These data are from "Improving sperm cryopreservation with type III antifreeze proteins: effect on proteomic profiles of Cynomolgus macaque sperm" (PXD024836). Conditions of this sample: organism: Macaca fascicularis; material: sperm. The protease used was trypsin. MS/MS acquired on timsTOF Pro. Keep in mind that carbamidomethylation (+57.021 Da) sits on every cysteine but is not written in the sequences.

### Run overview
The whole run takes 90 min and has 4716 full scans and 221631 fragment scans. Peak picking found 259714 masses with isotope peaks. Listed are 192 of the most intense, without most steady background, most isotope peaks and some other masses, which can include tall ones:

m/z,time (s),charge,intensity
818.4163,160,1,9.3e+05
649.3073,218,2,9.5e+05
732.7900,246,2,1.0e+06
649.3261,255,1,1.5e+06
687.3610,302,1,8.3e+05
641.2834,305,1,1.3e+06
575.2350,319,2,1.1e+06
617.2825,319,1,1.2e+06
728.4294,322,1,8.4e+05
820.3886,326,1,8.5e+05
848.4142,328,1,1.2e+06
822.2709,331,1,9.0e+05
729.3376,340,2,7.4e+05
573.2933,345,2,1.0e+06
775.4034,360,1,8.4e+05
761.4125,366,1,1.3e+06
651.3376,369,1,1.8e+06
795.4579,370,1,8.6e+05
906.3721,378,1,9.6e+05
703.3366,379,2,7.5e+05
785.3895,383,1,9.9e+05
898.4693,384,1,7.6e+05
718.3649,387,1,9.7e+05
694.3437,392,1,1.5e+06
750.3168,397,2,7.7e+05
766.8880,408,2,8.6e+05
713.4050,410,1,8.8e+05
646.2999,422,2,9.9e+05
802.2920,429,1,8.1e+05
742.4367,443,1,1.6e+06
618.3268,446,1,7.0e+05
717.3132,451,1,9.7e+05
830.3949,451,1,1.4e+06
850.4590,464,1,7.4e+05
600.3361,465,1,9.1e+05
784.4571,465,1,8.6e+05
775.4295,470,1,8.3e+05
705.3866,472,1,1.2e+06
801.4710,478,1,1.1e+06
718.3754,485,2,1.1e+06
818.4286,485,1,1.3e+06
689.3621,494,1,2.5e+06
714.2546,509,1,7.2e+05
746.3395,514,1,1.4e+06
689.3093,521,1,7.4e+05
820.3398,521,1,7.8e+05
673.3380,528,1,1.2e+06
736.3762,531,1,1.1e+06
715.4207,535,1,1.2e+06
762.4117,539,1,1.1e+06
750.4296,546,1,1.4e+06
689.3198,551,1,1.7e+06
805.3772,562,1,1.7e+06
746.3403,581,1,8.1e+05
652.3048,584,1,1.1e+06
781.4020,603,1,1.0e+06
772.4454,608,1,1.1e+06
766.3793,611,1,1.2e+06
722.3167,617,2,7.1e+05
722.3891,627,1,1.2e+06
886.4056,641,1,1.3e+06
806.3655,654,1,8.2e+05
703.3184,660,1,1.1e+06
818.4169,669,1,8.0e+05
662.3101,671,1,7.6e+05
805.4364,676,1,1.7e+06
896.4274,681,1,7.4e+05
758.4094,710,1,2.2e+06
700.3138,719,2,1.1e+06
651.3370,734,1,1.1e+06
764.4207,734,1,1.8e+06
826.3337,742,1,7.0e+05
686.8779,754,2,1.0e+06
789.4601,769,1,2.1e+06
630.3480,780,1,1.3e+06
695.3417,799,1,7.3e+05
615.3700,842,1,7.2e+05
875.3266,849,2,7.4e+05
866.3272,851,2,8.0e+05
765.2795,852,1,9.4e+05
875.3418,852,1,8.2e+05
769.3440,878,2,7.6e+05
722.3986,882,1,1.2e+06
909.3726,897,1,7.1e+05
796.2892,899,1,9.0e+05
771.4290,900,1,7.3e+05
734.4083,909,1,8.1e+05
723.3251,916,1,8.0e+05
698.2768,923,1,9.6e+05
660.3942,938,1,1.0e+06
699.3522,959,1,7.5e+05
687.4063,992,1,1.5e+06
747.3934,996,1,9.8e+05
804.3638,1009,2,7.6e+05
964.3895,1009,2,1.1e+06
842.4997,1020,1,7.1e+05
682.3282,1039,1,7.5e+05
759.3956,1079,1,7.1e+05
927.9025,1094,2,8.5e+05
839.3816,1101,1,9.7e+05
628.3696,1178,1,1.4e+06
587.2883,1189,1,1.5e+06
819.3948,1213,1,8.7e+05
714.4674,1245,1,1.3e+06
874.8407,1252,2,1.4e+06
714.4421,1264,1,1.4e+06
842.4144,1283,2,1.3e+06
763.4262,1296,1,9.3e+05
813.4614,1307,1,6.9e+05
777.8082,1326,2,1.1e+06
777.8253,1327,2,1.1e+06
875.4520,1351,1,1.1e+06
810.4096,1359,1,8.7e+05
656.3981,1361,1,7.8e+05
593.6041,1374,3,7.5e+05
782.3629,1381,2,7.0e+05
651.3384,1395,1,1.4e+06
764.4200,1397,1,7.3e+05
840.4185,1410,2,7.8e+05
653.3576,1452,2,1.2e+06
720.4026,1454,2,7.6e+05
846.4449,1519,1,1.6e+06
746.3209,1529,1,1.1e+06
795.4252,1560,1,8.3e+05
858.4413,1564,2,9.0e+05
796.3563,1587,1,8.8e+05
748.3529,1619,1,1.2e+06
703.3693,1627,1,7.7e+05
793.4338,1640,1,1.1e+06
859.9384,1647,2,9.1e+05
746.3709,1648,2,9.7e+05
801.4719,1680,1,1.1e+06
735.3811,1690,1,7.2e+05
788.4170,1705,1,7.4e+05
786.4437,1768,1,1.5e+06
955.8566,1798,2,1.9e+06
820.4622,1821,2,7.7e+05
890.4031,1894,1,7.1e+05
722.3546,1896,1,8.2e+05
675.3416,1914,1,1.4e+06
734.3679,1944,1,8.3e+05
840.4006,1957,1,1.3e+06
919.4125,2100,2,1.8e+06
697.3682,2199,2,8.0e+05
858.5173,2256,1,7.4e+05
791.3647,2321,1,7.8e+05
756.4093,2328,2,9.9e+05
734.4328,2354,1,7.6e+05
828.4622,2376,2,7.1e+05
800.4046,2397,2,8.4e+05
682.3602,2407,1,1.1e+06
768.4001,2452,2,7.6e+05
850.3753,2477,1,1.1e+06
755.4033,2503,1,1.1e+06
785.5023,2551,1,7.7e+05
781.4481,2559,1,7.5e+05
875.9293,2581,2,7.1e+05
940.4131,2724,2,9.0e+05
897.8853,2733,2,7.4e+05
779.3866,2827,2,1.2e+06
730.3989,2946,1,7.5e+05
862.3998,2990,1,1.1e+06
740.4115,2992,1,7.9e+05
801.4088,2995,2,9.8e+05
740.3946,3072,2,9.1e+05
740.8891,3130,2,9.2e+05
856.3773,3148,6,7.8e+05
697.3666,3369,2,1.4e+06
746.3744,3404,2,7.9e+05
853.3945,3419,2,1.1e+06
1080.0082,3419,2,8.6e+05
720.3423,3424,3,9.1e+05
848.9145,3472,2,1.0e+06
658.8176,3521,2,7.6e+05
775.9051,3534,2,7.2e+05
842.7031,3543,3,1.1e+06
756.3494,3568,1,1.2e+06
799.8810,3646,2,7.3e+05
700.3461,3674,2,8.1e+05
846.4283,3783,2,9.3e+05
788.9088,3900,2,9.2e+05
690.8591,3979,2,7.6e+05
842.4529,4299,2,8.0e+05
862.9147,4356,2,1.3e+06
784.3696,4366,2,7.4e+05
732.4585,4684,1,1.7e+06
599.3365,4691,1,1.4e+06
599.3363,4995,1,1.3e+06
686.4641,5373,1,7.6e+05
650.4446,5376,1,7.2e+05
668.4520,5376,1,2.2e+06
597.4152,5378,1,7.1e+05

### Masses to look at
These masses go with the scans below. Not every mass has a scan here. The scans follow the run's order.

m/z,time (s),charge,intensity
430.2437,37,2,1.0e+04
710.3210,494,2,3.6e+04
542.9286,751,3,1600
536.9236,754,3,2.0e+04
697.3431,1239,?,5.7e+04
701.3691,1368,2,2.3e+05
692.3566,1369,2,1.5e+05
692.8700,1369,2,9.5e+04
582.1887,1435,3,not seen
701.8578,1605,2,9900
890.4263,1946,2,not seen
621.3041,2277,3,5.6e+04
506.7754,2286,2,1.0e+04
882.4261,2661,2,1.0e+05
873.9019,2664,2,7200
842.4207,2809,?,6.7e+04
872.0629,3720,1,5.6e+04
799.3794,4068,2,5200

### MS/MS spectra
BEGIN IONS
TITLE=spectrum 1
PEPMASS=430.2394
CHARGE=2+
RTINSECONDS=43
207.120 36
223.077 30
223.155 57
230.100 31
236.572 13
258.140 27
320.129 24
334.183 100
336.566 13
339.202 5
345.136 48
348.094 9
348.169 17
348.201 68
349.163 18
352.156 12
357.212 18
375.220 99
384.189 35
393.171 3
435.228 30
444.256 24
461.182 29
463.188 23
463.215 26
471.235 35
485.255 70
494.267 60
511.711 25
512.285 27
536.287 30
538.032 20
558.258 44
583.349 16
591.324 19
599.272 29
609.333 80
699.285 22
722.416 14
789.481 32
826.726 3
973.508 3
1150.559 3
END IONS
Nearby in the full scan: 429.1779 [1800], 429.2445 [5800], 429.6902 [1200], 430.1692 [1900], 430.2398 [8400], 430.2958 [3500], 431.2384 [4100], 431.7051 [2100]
Proposed peptides: {"HIPHVEK": 0.90}
Peak assignments:
223.155,a2
258.140,y2-18
348.201,b3
357.212,y3-18
375.220,y3
485.255,b4
494.267,y4-18
512.285,y4
591.324,y5-18
609.333,y5
722.416,y6

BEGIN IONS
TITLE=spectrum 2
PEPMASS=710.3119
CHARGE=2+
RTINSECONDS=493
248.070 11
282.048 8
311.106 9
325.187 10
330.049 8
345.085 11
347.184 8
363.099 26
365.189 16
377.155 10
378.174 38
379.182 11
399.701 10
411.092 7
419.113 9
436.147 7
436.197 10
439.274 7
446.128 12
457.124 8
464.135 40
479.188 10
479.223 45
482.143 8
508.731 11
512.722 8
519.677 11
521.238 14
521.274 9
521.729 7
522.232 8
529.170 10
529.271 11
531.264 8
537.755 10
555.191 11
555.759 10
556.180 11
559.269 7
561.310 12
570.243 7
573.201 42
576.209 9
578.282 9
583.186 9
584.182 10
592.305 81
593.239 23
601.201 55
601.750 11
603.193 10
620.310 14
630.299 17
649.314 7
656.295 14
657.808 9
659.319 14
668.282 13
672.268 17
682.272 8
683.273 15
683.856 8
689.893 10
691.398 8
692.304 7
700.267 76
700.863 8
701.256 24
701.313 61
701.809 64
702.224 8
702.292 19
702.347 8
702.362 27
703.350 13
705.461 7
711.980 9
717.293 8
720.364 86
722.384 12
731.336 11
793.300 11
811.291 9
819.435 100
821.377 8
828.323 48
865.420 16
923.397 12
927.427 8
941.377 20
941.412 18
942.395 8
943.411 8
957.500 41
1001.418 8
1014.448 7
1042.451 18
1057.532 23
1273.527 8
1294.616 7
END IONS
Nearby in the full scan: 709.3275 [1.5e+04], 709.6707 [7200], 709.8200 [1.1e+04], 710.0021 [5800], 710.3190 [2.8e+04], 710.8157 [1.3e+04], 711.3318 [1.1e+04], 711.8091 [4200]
Proposed peptides: {"CSDTHVQLTCAK": 0.99}
Peak assignments:
248.070,b2
345.085,b3-18
363.099,b3
365.189,internal HVQ
378.174,y3
436.147,a4
446.128,b4-18
464.135,b4
479.223,y4
512.722,b9-18^2+
521.729,b9^2+
522.232,b9^2+ M+1
529.271,y9^2+
573.201,a5
578.282,y10-17^2+
583.186,b5-18
592.305,y5
593.239,b10-17^2+
601.201,b5
601.750,b10^2+
630.299,y11^2+
672.268,a6
700.267,b6
701.313,precursor-18^2+
701.809,precursor-17^2+
702.362,y6-18
703.350,y6-17
720.364,y6
811.291,b7-17
819.435,y7
828.323,b7
923.397,b8-18
941.412,b8
1042.451,b9
1057.532,y9
1273.527,b11

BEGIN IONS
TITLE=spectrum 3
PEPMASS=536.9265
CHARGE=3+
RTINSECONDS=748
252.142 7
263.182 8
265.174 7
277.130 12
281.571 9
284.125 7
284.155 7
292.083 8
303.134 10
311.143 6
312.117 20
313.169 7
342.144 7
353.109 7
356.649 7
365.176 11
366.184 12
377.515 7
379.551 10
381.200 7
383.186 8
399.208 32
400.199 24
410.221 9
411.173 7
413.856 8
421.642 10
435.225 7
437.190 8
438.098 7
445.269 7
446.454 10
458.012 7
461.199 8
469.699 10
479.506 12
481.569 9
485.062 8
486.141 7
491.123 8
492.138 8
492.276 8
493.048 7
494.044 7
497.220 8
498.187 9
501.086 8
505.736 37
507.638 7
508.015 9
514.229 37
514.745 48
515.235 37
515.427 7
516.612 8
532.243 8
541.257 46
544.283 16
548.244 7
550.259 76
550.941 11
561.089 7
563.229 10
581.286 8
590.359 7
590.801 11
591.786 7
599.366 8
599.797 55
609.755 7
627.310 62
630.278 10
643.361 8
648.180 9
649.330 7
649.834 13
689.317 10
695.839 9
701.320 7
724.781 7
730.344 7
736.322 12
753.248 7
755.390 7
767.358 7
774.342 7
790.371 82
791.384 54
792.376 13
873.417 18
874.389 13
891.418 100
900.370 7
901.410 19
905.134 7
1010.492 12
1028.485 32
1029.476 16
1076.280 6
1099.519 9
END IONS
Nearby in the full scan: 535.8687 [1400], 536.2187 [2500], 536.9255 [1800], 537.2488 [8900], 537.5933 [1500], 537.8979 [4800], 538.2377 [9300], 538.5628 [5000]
Proposed peptides: {"(-18.01)-EAEVVAHTYLDSHR": 0.75, "something else": 0.25}
Peak assignments:
284.125,a3
312.117,b3
381.200,y3-18
399.208,y3
505.736,y8-18^2+
514.229,y4
514.745,y8^2+
541.257,y9-18^2+
550.259,y9^2+
581.286,b6
590.801,y10-18^2+
599.797,y10^2+
627.310,y5
649.330,y11^2+
790.371,y6
873.417,y7-18
874.389,y7-17
891.418,y7
1010.492,y8-18
1028.485,y8
1099.519,y9

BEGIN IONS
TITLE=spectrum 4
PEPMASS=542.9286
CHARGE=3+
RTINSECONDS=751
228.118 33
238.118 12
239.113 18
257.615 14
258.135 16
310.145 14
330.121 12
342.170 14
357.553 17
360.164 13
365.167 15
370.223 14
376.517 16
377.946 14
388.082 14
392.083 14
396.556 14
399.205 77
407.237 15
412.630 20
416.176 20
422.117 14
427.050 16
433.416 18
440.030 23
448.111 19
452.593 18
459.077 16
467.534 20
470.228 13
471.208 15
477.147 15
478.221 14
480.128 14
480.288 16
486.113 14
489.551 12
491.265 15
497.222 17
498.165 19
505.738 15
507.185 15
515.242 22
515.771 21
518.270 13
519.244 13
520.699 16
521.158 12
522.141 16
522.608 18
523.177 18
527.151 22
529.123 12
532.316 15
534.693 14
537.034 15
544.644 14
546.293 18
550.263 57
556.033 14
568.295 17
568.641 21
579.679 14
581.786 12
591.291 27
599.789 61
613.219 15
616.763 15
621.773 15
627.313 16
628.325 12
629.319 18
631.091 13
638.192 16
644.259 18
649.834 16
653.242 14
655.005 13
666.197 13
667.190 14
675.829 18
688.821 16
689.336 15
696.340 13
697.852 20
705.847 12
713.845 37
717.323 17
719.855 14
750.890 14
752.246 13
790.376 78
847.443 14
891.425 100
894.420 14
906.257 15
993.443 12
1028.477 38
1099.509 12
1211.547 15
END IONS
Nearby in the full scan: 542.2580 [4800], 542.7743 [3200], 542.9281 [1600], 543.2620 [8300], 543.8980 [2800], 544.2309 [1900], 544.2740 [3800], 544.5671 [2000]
Proposed peptides: {"EAEVVAHTYLDSHR": 0.99}
Peak assignments:
257.615,y4^2+
310.145,internal AHT
330.121,b3
399.205,y3
407.237,internal VVAH
505.738,y8-18^2+
550.263,y9^2+
591.291,y10-17^2+
599.789,y10^2+
627.313,y5
713.845,y12^2+
790.376,y6
891.425,y7
1028.477,y8
1099.509,y9

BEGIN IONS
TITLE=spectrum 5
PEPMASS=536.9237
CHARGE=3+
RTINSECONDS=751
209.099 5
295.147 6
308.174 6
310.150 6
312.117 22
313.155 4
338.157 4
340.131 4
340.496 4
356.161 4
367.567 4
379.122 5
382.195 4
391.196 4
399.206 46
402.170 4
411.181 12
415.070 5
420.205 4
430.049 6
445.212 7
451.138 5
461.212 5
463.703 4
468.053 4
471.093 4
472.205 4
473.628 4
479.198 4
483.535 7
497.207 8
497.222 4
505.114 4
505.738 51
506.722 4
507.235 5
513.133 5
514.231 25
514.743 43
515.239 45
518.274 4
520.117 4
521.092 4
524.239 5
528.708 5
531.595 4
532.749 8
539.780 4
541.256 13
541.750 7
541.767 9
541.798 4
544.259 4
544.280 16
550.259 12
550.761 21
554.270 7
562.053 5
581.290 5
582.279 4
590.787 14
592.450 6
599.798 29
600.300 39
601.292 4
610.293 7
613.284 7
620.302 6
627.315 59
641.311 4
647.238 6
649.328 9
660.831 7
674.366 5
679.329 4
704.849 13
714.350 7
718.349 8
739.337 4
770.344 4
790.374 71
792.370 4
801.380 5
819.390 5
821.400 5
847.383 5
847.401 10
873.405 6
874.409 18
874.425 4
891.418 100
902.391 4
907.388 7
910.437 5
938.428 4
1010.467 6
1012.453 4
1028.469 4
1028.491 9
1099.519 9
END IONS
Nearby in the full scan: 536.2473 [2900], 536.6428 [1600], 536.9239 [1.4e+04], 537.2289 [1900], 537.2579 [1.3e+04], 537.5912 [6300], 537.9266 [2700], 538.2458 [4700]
Against scan 4, the neutral mass is about 18.01 Da lighter. Recurring here: that scan's y3, y5, y6, y7, y8, y9, y9^2+ and y10^2+. Moved by the same mass, divided by the ion's charge: scan 4's y12^2+ to 704.849.
Proposed peptides: {"EAE(-18.01)VVAHTYLDSHR": 0.85, "something else": 0.15}
Peak assignments:
295.147,y2-17
310.150,internal AHT
312.117,b3
399.206,y3
402.170,internal HTY
411.181,b4
497.207,y4-17
505.738,y8-18^2+
514.231,y4
514.743,y8^2+
541.256,y9-18^2+
541.750,y9-17^2+
550.259,y9^2+
581.290,b6
590.787,y10-18^2+
599.798,y10^2+
600.300,y10^2+ M+1
610.293,y5-17
627.315,y5
649.328,y11^2+
704.849,y12^2+
718.349,b7
790.374,y6
801.380,b8-18
819.390,b8
873.405,y7-18
874.409,y7-17
891.418,y7
1010.467,y8-18
1028.491,y8
1099.519,y9

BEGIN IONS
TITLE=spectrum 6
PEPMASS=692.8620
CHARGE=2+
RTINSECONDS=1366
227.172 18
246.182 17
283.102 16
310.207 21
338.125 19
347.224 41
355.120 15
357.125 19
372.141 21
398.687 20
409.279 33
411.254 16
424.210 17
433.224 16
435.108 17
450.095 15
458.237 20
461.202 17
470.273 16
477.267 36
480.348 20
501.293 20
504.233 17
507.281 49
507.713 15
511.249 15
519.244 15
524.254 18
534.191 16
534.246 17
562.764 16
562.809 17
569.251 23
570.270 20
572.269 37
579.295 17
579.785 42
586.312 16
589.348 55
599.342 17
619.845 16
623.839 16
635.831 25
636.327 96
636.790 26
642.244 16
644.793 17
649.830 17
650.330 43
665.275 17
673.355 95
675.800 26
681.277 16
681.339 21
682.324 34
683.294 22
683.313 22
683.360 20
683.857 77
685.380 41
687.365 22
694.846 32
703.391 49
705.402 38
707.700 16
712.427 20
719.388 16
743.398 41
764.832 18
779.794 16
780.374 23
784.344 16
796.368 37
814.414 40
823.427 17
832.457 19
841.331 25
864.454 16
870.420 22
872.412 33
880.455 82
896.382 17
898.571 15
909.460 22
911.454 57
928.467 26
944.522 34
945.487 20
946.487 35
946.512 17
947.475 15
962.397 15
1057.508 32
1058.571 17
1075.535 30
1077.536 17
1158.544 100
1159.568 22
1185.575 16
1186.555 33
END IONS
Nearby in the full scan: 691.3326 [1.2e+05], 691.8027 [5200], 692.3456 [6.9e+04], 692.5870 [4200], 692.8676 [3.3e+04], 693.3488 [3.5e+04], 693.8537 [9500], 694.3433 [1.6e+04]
Proposed peptides: {"LLTENQ(-17.03)NLETVK": 0.45, "LLTEN(-17.03)QNLETVK": 0.25, "something else": 0.30}
Peak assignments, assuming the first:
227.172,b2
246.182,y2
310.207,b3-18
347.224,y3
355.120,internal ENQ(-17.03)
579.785,y10^2+
589.348,y5
636.327,y11^2+
682.324,b6
683.857,precursor-18^2+
685.380,y6-18
703.391,y6
796.368,b7
814.414,y7
909.460,b8
911.454,y8-17
928.467,y8
1057.508,y9
1158.544,y10

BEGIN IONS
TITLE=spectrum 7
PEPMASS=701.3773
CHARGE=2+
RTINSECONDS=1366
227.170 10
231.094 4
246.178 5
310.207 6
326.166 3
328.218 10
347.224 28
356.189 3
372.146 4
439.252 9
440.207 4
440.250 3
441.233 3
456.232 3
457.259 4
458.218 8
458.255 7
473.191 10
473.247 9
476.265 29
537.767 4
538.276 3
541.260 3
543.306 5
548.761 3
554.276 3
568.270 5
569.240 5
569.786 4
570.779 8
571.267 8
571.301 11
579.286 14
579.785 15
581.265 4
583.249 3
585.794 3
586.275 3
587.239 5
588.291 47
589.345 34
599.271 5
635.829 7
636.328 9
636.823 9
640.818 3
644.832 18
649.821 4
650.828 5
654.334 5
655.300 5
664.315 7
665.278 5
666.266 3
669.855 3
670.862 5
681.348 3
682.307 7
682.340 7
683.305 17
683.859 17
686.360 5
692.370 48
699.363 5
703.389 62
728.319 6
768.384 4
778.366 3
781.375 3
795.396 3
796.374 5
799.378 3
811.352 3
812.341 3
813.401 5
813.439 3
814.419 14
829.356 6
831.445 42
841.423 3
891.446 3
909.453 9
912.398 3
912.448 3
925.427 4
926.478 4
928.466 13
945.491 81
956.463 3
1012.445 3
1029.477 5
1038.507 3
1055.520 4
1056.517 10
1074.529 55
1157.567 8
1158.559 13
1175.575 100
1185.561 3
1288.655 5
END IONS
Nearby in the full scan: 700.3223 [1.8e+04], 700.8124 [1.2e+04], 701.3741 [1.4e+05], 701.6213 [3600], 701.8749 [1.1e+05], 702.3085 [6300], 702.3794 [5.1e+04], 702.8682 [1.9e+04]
Proposed peptides: {"LLTENQNLETVK": 0.99}
Peak assignments:
227.170,b2
231.094,internal TE
246.178,y2
310.207,b3-18
328.218,b3
347.224,y3
356.189,internal QNL
372.146,internal ENQ
439.252,b4-18
457.259,b4
458.218,internal LTEN
458.255,y4-18
473.191,internal TENQ
473.247,y8^2+
476.265,y4
537.767,y9^2+
543.306,a5
554.276,b5-17
571.301,b5
579.286,y10-18^2+
579.785,y10-18^2+ M+1
588.291,y10^2+
589.345,y5
635.829,y11-18^2+
636.328,y11-18^2+ M+1
644.832,y11^2+
681.348,b6-18
686.360,y6-17
692.370,precursor-18^2+
699.363,b6
703.389,y6
795.396,b7-18
796.374,b7-17
813.401,b7
813.439,y7-18
814.419,y7-17
831.445,y7
909.453,b8-17
926.478,b8
928.466,y8-17
945.491,y8
1055.520,b9
1056.517,y9-18
1074.529,y9
1157.567,y10-18
1175.575,y10
1288.655,y11

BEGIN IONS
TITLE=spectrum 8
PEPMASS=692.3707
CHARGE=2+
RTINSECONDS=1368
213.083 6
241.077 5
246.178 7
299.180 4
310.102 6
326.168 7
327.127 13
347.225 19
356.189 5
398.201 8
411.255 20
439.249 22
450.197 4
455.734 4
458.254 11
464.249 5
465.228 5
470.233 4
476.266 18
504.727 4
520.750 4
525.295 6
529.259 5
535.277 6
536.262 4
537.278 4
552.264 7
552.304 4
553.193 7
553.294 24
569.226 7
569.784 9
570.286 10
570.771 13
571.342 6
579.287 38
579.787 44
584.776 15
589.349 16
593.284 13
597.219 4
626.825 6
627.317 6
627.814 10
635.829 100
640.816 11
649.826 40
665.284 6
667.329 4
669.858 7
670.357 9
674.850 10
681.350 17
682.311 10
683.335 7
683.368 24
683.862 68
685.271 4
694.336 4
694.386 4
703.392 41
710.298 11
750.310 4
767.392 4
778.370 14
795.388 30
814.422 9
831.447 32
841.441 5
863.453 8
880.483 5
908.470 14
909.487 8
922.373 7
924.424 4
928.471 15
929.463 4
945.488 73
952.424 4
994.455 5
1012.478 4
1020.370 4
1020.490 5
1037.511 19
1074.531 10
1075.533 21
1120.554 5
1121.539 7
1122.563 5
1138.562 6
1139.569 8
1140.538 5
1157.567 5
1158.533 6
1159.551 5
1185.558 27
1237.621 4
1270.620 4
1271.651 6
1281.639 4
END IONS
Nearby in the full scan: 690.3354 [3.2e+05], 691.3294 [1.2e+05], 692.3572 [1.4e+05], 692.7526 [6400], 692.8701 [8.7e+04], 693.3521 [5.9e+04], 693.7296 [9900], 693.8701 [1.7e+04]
Relative to scan 7, this peptide measures about 18.01 Da lighter. Shared peaks include that scan's y2, y3, y4, y5, y6, y7, y8 and y9. Moved by the same mass: that scan's b4 to 439.249, b5 to 553.294, b6 to 681.350, b7 to 795.388, b8 to 908.470.
Proposed peptides: {"LLT(-18.01)ENQNLETVK": 0.90}
Peak assignments:
213.083,internal T(-18.01)E
246.178,y2
326.168,internal LT(-18.01)E
327.127,internal T(-18.01)EN
347.225,y3
356.189,internal QNL
411.255,a4
439.249,b4
458.254,y4-18
464.249,y8-18^2+
470.233,internal NQNL
476.266,y4
525.295,a5
529.259,y9-17^2+
535.277,b5-18
536.262,b5-17
553.294,b5
570.286,y10-18^2+
570.771,y10-17^2+
571.342,y5-18
579.287,y10^2+
579.787,y10^2+ M+1
589.349,y5
626.825,y11-18^2+
627.317,y11-17^2+
635.829,y11^2+
681.350,b6
683.368,precursor-18^2+
683.862,precursor-17^2+
703.392,y6
767.392,a7
778.370,b7-17
795.388,b7
814.422,y7-17
831.447,y7
880.483,a8
908.470,b8
928.471,y8-17
945.488,y8
1020.490,b9-17
1037.511,b9
1074.531,y9
1120.554,b10-18
1121.539,b10-17
1138.562,b10
1140.538,y10-17
1157.567,y10
1237.621,b11

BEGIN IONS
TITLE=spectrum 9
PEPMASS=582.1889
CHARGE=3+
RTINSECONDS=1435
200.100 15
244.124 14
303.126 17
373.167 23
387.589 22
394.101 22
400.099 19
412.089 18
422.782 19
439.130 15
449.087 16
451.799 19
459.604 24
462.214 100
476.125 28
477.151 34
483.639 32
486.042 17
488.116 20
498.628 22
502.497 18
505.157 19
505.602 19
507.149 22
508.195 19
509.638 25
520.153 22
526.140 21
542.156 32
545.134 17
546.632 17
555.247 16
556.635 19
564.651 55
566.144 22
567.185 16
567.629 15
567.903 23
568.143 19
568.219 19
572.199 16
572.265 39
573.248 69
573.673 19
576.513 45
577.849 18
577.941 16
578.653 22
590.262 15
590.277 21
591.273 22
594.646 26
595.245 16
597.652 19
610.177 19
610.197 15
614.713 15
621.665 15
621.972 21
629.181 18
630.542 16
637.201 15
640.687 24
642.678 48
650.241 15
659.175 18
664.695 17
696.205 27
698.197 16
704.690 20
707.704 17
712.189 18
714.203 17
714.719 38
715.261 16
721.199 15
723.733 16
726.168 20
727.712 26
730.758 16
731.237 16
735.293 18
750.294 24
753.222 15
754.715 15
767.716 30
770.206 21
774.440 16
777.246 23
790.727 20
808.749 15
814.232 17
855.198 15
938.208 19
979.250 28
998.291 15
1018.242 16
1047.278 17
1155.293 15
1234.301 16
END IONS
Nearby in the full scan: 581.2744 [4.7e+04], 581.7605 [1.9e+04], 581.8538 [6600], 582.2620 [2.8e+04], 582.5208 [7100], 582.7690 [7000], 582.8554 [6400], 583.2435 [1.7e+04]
Proposed peptides: unknown

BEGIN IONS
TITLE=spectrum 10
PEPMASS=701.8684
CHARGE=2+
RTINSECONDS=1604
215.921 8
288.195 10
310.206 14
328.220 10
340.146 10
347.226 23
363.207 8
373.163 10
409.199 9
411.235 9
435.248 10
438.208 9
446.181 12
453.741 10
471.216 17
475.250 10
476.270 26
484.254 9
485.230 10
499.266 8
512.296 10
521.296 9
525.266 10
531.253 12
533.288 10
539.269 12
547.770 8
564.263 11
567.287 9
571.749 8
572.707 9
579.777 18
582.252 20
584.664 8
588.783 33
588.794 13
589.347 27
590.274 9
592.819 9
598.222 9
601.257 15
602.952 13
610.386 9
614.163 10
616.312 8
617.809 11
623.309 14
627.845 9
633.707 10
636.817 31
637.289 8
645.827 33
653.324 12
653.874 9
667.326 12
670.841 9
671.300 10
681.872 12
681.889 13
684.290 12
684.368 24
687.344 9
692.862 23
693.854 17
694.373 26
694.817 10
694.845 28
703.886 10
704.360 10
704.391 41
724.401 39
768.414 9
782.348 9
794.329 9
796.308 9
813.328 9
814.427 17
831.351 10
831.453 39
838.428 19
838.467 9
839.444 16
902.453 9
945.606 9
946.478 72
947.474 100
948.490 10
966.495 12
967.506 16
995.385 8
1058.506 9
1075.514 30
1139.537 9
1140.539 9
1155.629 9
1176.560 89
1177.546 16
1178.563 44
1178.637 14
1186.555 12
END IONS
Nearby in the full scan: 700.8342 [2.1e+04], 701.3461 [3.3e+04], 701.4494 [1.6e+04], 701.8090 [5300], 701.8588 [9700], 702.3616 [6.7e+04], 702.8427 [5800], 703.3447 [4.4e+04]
Compared with scan 7, the neutral mass is about 0.98 Da heavier. Recurring here: scan 7's b3, y3, y4, y5 and y7. Moved by the same mass, divided by the ion's charge: that scan's y8 to 946.478, y9 to 1075.514, y10 to 1176.560, y10^2+ to 588.794.
Proposed peptides: {"LLTEN(+0.98)QNLETVK": 0.98}
Peak assignments:
310.206,b3-18
328.220,b3
347.226,y3
471.216,internal N(+0.98)QNL
476.270,y4
485.230,internal QNLE
579.777,y10-18^2+
588.794,y10^2+
589.347,y5
636.817,y11-17^2+
692.862,precursor-18^2+
814.427,y7-17
831.453,y7
946.478,y8
1058.506,y9-17
1075.514,y9
1139.537,b10-18
1140.539,b10-17
1176.560,y10

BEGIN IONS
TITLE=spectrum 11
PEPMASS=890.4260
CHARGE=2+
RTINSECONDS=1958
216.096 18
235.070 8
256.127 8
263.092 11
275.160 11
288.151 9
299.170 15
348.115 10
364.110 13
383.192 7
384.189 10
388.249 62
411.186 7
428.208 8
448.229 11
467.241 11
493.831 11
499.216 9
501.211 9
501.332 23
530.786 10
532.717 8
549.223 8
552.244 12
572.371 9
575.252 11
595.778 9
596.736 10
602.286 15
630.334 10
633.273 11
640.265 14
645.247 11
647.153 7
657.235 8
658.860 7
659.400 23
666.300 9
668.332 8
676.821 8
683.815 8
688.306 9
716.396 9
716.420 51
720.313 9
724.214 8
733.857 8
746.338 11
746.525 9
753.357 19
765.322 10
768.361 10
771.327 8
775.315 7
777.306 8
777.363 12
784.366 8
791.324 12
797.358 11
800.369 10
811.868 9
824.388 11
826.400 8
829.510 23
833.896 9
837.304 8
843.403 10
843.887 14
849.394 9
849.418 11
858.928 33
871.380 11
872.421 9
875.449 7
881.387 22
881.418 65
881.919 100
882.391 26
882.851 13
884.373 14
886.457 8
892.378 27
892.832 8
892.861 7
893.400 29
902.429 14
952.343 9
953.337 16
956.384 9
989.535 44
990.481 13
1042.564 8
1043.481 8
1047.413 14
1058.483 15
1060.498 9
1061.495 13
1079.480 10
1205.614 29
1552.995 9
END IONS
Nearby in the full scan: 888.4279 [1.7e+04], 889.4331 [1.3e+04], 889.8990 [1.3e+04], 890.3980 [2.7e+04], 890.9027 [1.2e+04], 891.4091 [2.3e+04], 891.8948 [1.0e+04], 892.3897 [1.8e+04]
Proposed peptides: {"QVAEM(+15.99)SECLGSALIQK": 0.99}
Peak assignments:
216.096,internal GSA
299.170,b3
388.249,y3
411.186,b4-17
428.208,b4
501.332,y4
572.371,y5
575.252,b5
645.247,b6-17
659.400,y6
676.821,y12^2+
716.420,y7
768.361,y14-17^2+
791.324,b7
826.400,y15^2+
829.510,y8
881.418,precursor-18^2+
881.919,precursor-17^2+
989.535,y9
1047.413,b9-17
1205.614,y11

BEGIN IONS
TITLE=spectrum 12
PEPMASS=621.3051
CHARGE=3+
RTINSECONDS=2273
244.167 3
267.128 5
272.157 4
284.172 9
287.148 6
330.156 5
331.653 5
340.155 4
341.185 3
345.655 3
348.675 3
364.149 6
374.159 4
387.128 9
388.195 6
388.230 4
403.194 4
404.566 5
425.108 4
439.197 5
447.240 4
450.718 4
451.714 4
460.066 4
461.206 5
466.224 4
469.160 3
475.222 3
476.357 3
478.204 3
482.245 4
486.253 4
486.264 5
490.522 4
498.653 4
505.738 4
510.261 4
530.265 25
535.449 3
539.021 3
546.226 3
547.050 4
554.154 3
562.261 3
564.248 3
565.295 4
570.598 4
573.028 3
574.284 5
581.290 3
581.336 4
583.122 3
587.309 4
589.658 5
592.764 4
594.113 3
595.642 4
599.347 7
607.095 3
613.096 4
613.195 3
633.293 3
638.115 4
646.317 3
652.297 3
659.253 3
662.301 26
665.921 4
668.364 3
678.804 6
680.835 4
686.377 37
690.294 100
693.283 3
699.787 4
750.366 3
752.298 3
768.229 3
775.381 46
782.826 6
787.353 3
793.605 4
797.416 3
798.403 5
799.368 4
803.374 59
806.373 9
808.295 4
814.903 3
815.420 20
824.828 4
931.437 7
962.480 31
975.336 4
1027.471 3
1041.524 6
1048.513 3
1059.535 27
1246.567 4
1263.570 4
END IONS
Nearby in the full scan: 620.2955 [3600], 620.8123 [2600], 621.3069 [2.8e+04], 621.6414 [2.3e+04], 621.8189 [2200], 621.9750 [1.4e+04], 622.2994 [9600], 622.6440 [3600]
Proposed peptides: {"FRPCEIPFESLTTHK": 0.99}
Peak assignments:
284.172,y2
287.148,b2-17
345.655,b5^2+
364.149,internal FES
387.128,internal PCE
450.718,b7^2+
486.264,y4
530.265,y9^2+
574.284,internal PFESL
581.336,y5-18
599.347,y5
662.301,a5
668.364,y6-18
686.377,y6
690.294,b5
775.381,a6
797.416,y7-18
798.403,y7-17
803.374,b6
815.420,y7
962.480,y8
1041.524,y9-18
1059.535,y9
1246.567,b10-17
1263.570,b10

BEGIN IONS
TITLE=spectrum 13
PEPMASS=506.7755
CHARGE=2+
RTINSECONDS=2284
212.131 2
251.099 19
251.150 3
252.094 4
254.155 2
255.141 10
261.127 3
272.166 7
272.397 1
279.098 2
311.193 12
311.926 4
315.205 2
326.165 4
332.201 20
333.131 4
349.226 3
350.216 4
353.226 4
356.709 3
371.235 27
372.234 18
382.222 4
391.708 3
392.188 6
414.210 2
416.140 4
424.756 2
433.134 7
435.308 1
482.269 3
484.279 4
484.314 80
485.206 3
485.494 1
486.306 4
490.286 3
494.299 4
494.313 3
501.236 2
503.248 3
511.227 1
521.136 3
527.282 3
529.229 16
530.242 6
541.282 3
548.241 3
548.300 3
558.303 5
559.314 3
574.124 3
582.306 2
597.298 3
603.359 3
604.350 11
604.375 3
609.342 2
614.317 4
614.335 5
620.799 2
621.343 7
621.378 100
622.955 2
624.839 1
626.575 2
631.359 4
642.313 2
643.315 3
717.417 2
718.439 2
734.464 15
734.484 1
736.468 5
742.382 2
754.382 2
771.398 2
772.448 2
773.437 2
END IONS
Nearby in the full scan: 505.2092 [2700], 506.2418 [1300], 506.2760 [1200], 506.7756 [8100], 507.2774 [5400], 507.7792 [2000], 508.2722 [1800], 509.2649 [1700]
Proposed peptides: no confident match

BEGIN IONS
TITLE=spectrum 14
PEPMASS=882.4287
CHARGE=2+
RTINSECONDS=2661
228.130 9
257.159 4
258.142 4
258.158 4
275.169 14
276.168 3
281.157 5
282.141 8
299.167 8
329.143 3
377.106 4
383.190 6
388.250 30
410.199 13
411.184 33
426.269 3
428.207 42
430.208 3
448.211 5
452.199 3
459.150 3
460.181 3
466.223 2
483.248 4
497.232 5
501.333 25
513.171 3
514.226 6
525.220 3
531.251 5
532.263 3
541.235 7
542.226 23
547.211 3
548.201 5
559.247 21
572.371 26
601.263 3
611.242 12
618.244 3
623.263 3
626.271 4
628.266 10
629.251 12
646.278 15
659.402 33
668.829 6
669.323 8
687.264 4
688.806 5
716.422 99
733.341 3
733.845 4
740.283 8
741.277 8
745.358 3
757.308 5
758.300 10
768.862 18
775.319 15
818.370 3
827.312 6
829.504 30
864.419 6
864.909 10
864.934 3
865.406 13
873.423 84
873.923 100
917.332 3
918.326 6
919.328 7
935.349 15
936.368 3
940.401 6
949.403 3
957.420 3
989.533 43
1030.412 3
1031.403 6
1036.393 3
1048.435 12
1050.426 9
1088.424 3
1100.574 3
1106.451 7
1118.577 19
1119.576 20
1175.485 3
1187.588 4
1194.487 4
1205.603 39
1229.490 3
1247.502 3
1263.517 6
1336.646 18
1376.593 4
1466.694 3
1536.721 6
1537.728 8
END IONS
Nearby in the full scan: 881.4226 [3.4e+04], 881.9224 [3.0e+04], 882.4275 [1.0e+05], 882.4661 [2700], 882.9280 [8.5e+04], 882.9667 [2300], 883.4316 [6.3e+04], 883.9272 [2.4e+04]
Relative to scan 11, the neutral mass is about 15.99 Da lighter. Recurring here: scan 11's y3, y4, y5, y6, y7, y8, y9 and y11. Moved by the same mass, divided by the ion's charge: that scan's b5 to 559.247, b7 to 775.319, y12^2+ to 668.829.
Proposed peptides: {"QVAEMSECLGSALIQK": 0.99}
Peak assignments:
228.130,b2
257.159,y2-18
258.142,y2-17
275.169,y2
281.157,b3-18
282.141,b3-17
299.167,b3
377.106,internal SEC
388.250,y3
410.199,b4-18
411.184,b4-17
426.269,internal ALIQ
428.207,b4
460.181,internal ECLG
501.333,y4
531.251,a5
541.235,b5-18
542.226,b5-17
559.247,b5
572.371,y5
628.266,b6-18
629.251,b6-17
646.278,b6
659.402,y6
668.829,y12^2+
716.422,y7
733.341,y13^2+
733.845,y13^2+ M+1
757.308,b7-18
758.300,b7-17
768.862,y14^2+
775.319,b7
829.504,y8
873.423,precursor-18^2+
873.923,precursor-18^2+ M+1
917.332,b8-18
918.326,b8-17
919.328,b8-17 M+1
935.349,b8
989.533,y9
1030.412,b9-18
1031.403,b9-17
1048.435,b9
1088.424,b10-17
1100.574,y10-18
1118.577,y10
1119.576,y10 M+1
1187.588,y11-18
1205.603,y11
1263.517,b12
1336.646,y12
1376.593,b13
1536.721,y14
1537.728,y14 M+1

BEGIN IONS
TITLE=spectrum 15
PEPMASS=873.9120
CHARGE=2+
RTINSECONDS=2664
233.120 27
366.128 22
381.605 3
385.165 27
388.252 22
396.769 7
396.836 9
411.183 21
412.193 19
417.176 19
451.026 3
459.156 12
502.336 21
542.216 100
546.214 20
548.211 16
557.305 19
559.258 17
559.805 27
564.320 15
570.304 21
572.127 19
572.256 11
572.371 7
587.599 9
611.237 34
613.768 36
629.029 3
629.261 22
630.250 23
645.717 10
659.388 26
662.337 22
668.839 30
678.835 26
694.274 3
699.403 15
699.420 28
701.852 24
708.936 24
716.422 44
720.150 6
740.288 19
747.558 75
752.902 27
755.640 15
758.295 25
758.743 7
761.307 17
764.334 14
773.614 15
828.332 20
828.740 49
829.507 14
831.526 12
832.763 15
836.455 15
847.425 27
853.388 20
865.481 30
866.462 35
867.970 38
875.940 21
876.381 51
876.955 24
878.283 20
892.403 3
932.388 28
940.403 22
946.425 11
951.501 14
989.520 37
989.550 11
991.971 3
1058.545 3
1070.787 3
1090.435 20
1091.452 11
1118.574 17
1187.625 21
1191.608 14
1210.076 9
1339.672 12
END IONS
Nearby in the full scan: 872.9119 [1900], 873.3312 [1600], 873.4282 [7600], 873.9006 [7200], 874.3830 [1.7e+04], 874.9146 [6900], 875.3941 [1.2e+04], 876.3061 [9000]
Against scan 14, this peptide measures about 17.03 Da lighter. The peaks in common include scan 14's y3, y5, y7, y8, y9 and y10. Moved by the same mass: scan 14's b4 to 411.183, b5 to 542.216, b7 to 758.295.
Proposed peptides: {"(-17.03)-QVAEMSECLGSALIQK": 0.90}
Peak assignments:
388.252,y3
411.183,b4
542.216,b5
572.371,y5
611.237,b6-18
629.261,b6
699.403,y7-17
716.422,y7
740.288,b7-18
758.295,b7
829.507,y8
989.550,y9
1118.574,y10

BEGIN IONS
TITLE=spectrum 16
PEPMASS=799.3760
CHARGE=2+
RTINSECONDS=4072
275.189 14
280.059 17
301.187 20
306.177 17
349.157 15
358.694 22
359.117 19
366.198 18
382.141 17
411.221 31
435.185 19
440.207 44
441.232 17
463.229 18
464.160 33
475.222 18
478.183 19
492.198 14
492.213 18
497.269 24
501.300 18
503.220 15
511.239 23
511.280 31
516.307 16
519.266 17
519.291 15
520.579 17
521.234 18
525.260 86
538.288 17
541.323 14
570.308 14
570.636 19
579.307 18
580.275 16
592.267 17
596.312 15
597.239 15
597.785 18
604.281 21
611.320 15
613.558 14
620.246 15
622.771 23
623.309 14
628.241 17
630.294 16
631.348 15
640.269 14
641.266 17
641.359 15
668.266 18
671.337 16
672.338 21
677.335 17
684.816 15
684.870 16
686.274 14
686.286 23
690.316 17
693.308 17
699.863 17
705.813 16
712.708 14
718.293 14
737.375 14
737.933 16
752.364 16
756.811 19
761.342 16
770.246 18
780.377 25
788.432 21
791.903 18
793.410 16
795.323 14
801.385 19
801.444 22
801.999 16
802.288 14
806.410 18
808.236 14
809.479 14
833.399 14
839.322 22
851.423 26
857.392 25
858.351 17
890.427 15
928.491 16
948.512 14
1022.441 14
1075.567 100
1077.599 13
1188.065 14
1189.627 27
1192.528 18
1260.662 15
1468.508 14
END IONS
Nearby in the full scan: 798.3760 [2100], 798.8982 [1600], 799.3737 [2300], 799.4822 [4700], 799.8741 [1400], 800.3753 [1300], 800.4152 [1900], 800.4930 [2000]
Proposed peptides: {"AVPEAAAMDYVGGYAL": 0.45, "something else": 0.55}
Peak assignments:
366.198,y3
579.307,y6
857.392,y8

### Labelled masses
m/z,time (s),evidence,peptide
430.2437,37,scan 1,HIPHVEK
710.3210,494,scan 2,CSDTHVQLTCAK
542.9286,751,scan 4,EAEVVAHTYLDSHR
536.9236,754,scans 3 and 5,EAE(-18.01)VVAHTYLDSHR
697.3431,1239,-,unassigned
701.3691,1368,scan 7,LLTENQNLETVK
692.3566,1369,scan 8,LLT(-18.01)ENQNLETVK
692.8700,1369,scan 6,LLTENQ(-17.03)NLETVK (only a guess)
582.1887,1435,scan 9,unassigned
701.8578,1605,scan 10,LLTEN(+0.98)QNLETVK
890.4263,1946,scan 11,QVAEM(+15.99)SECLGSALIQK
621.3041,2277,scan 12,FRPCEIPFESLTTHK
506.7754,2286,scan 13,unassigned
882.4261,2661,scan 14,QVAEMSECLGSALIQK
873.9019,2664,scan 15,(-17.03)-QVAEMSECLGSALIQK
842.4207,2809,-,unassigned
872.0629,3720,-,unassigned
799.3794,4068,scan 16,AVPEAAAMDYVGGYAL (only a guess)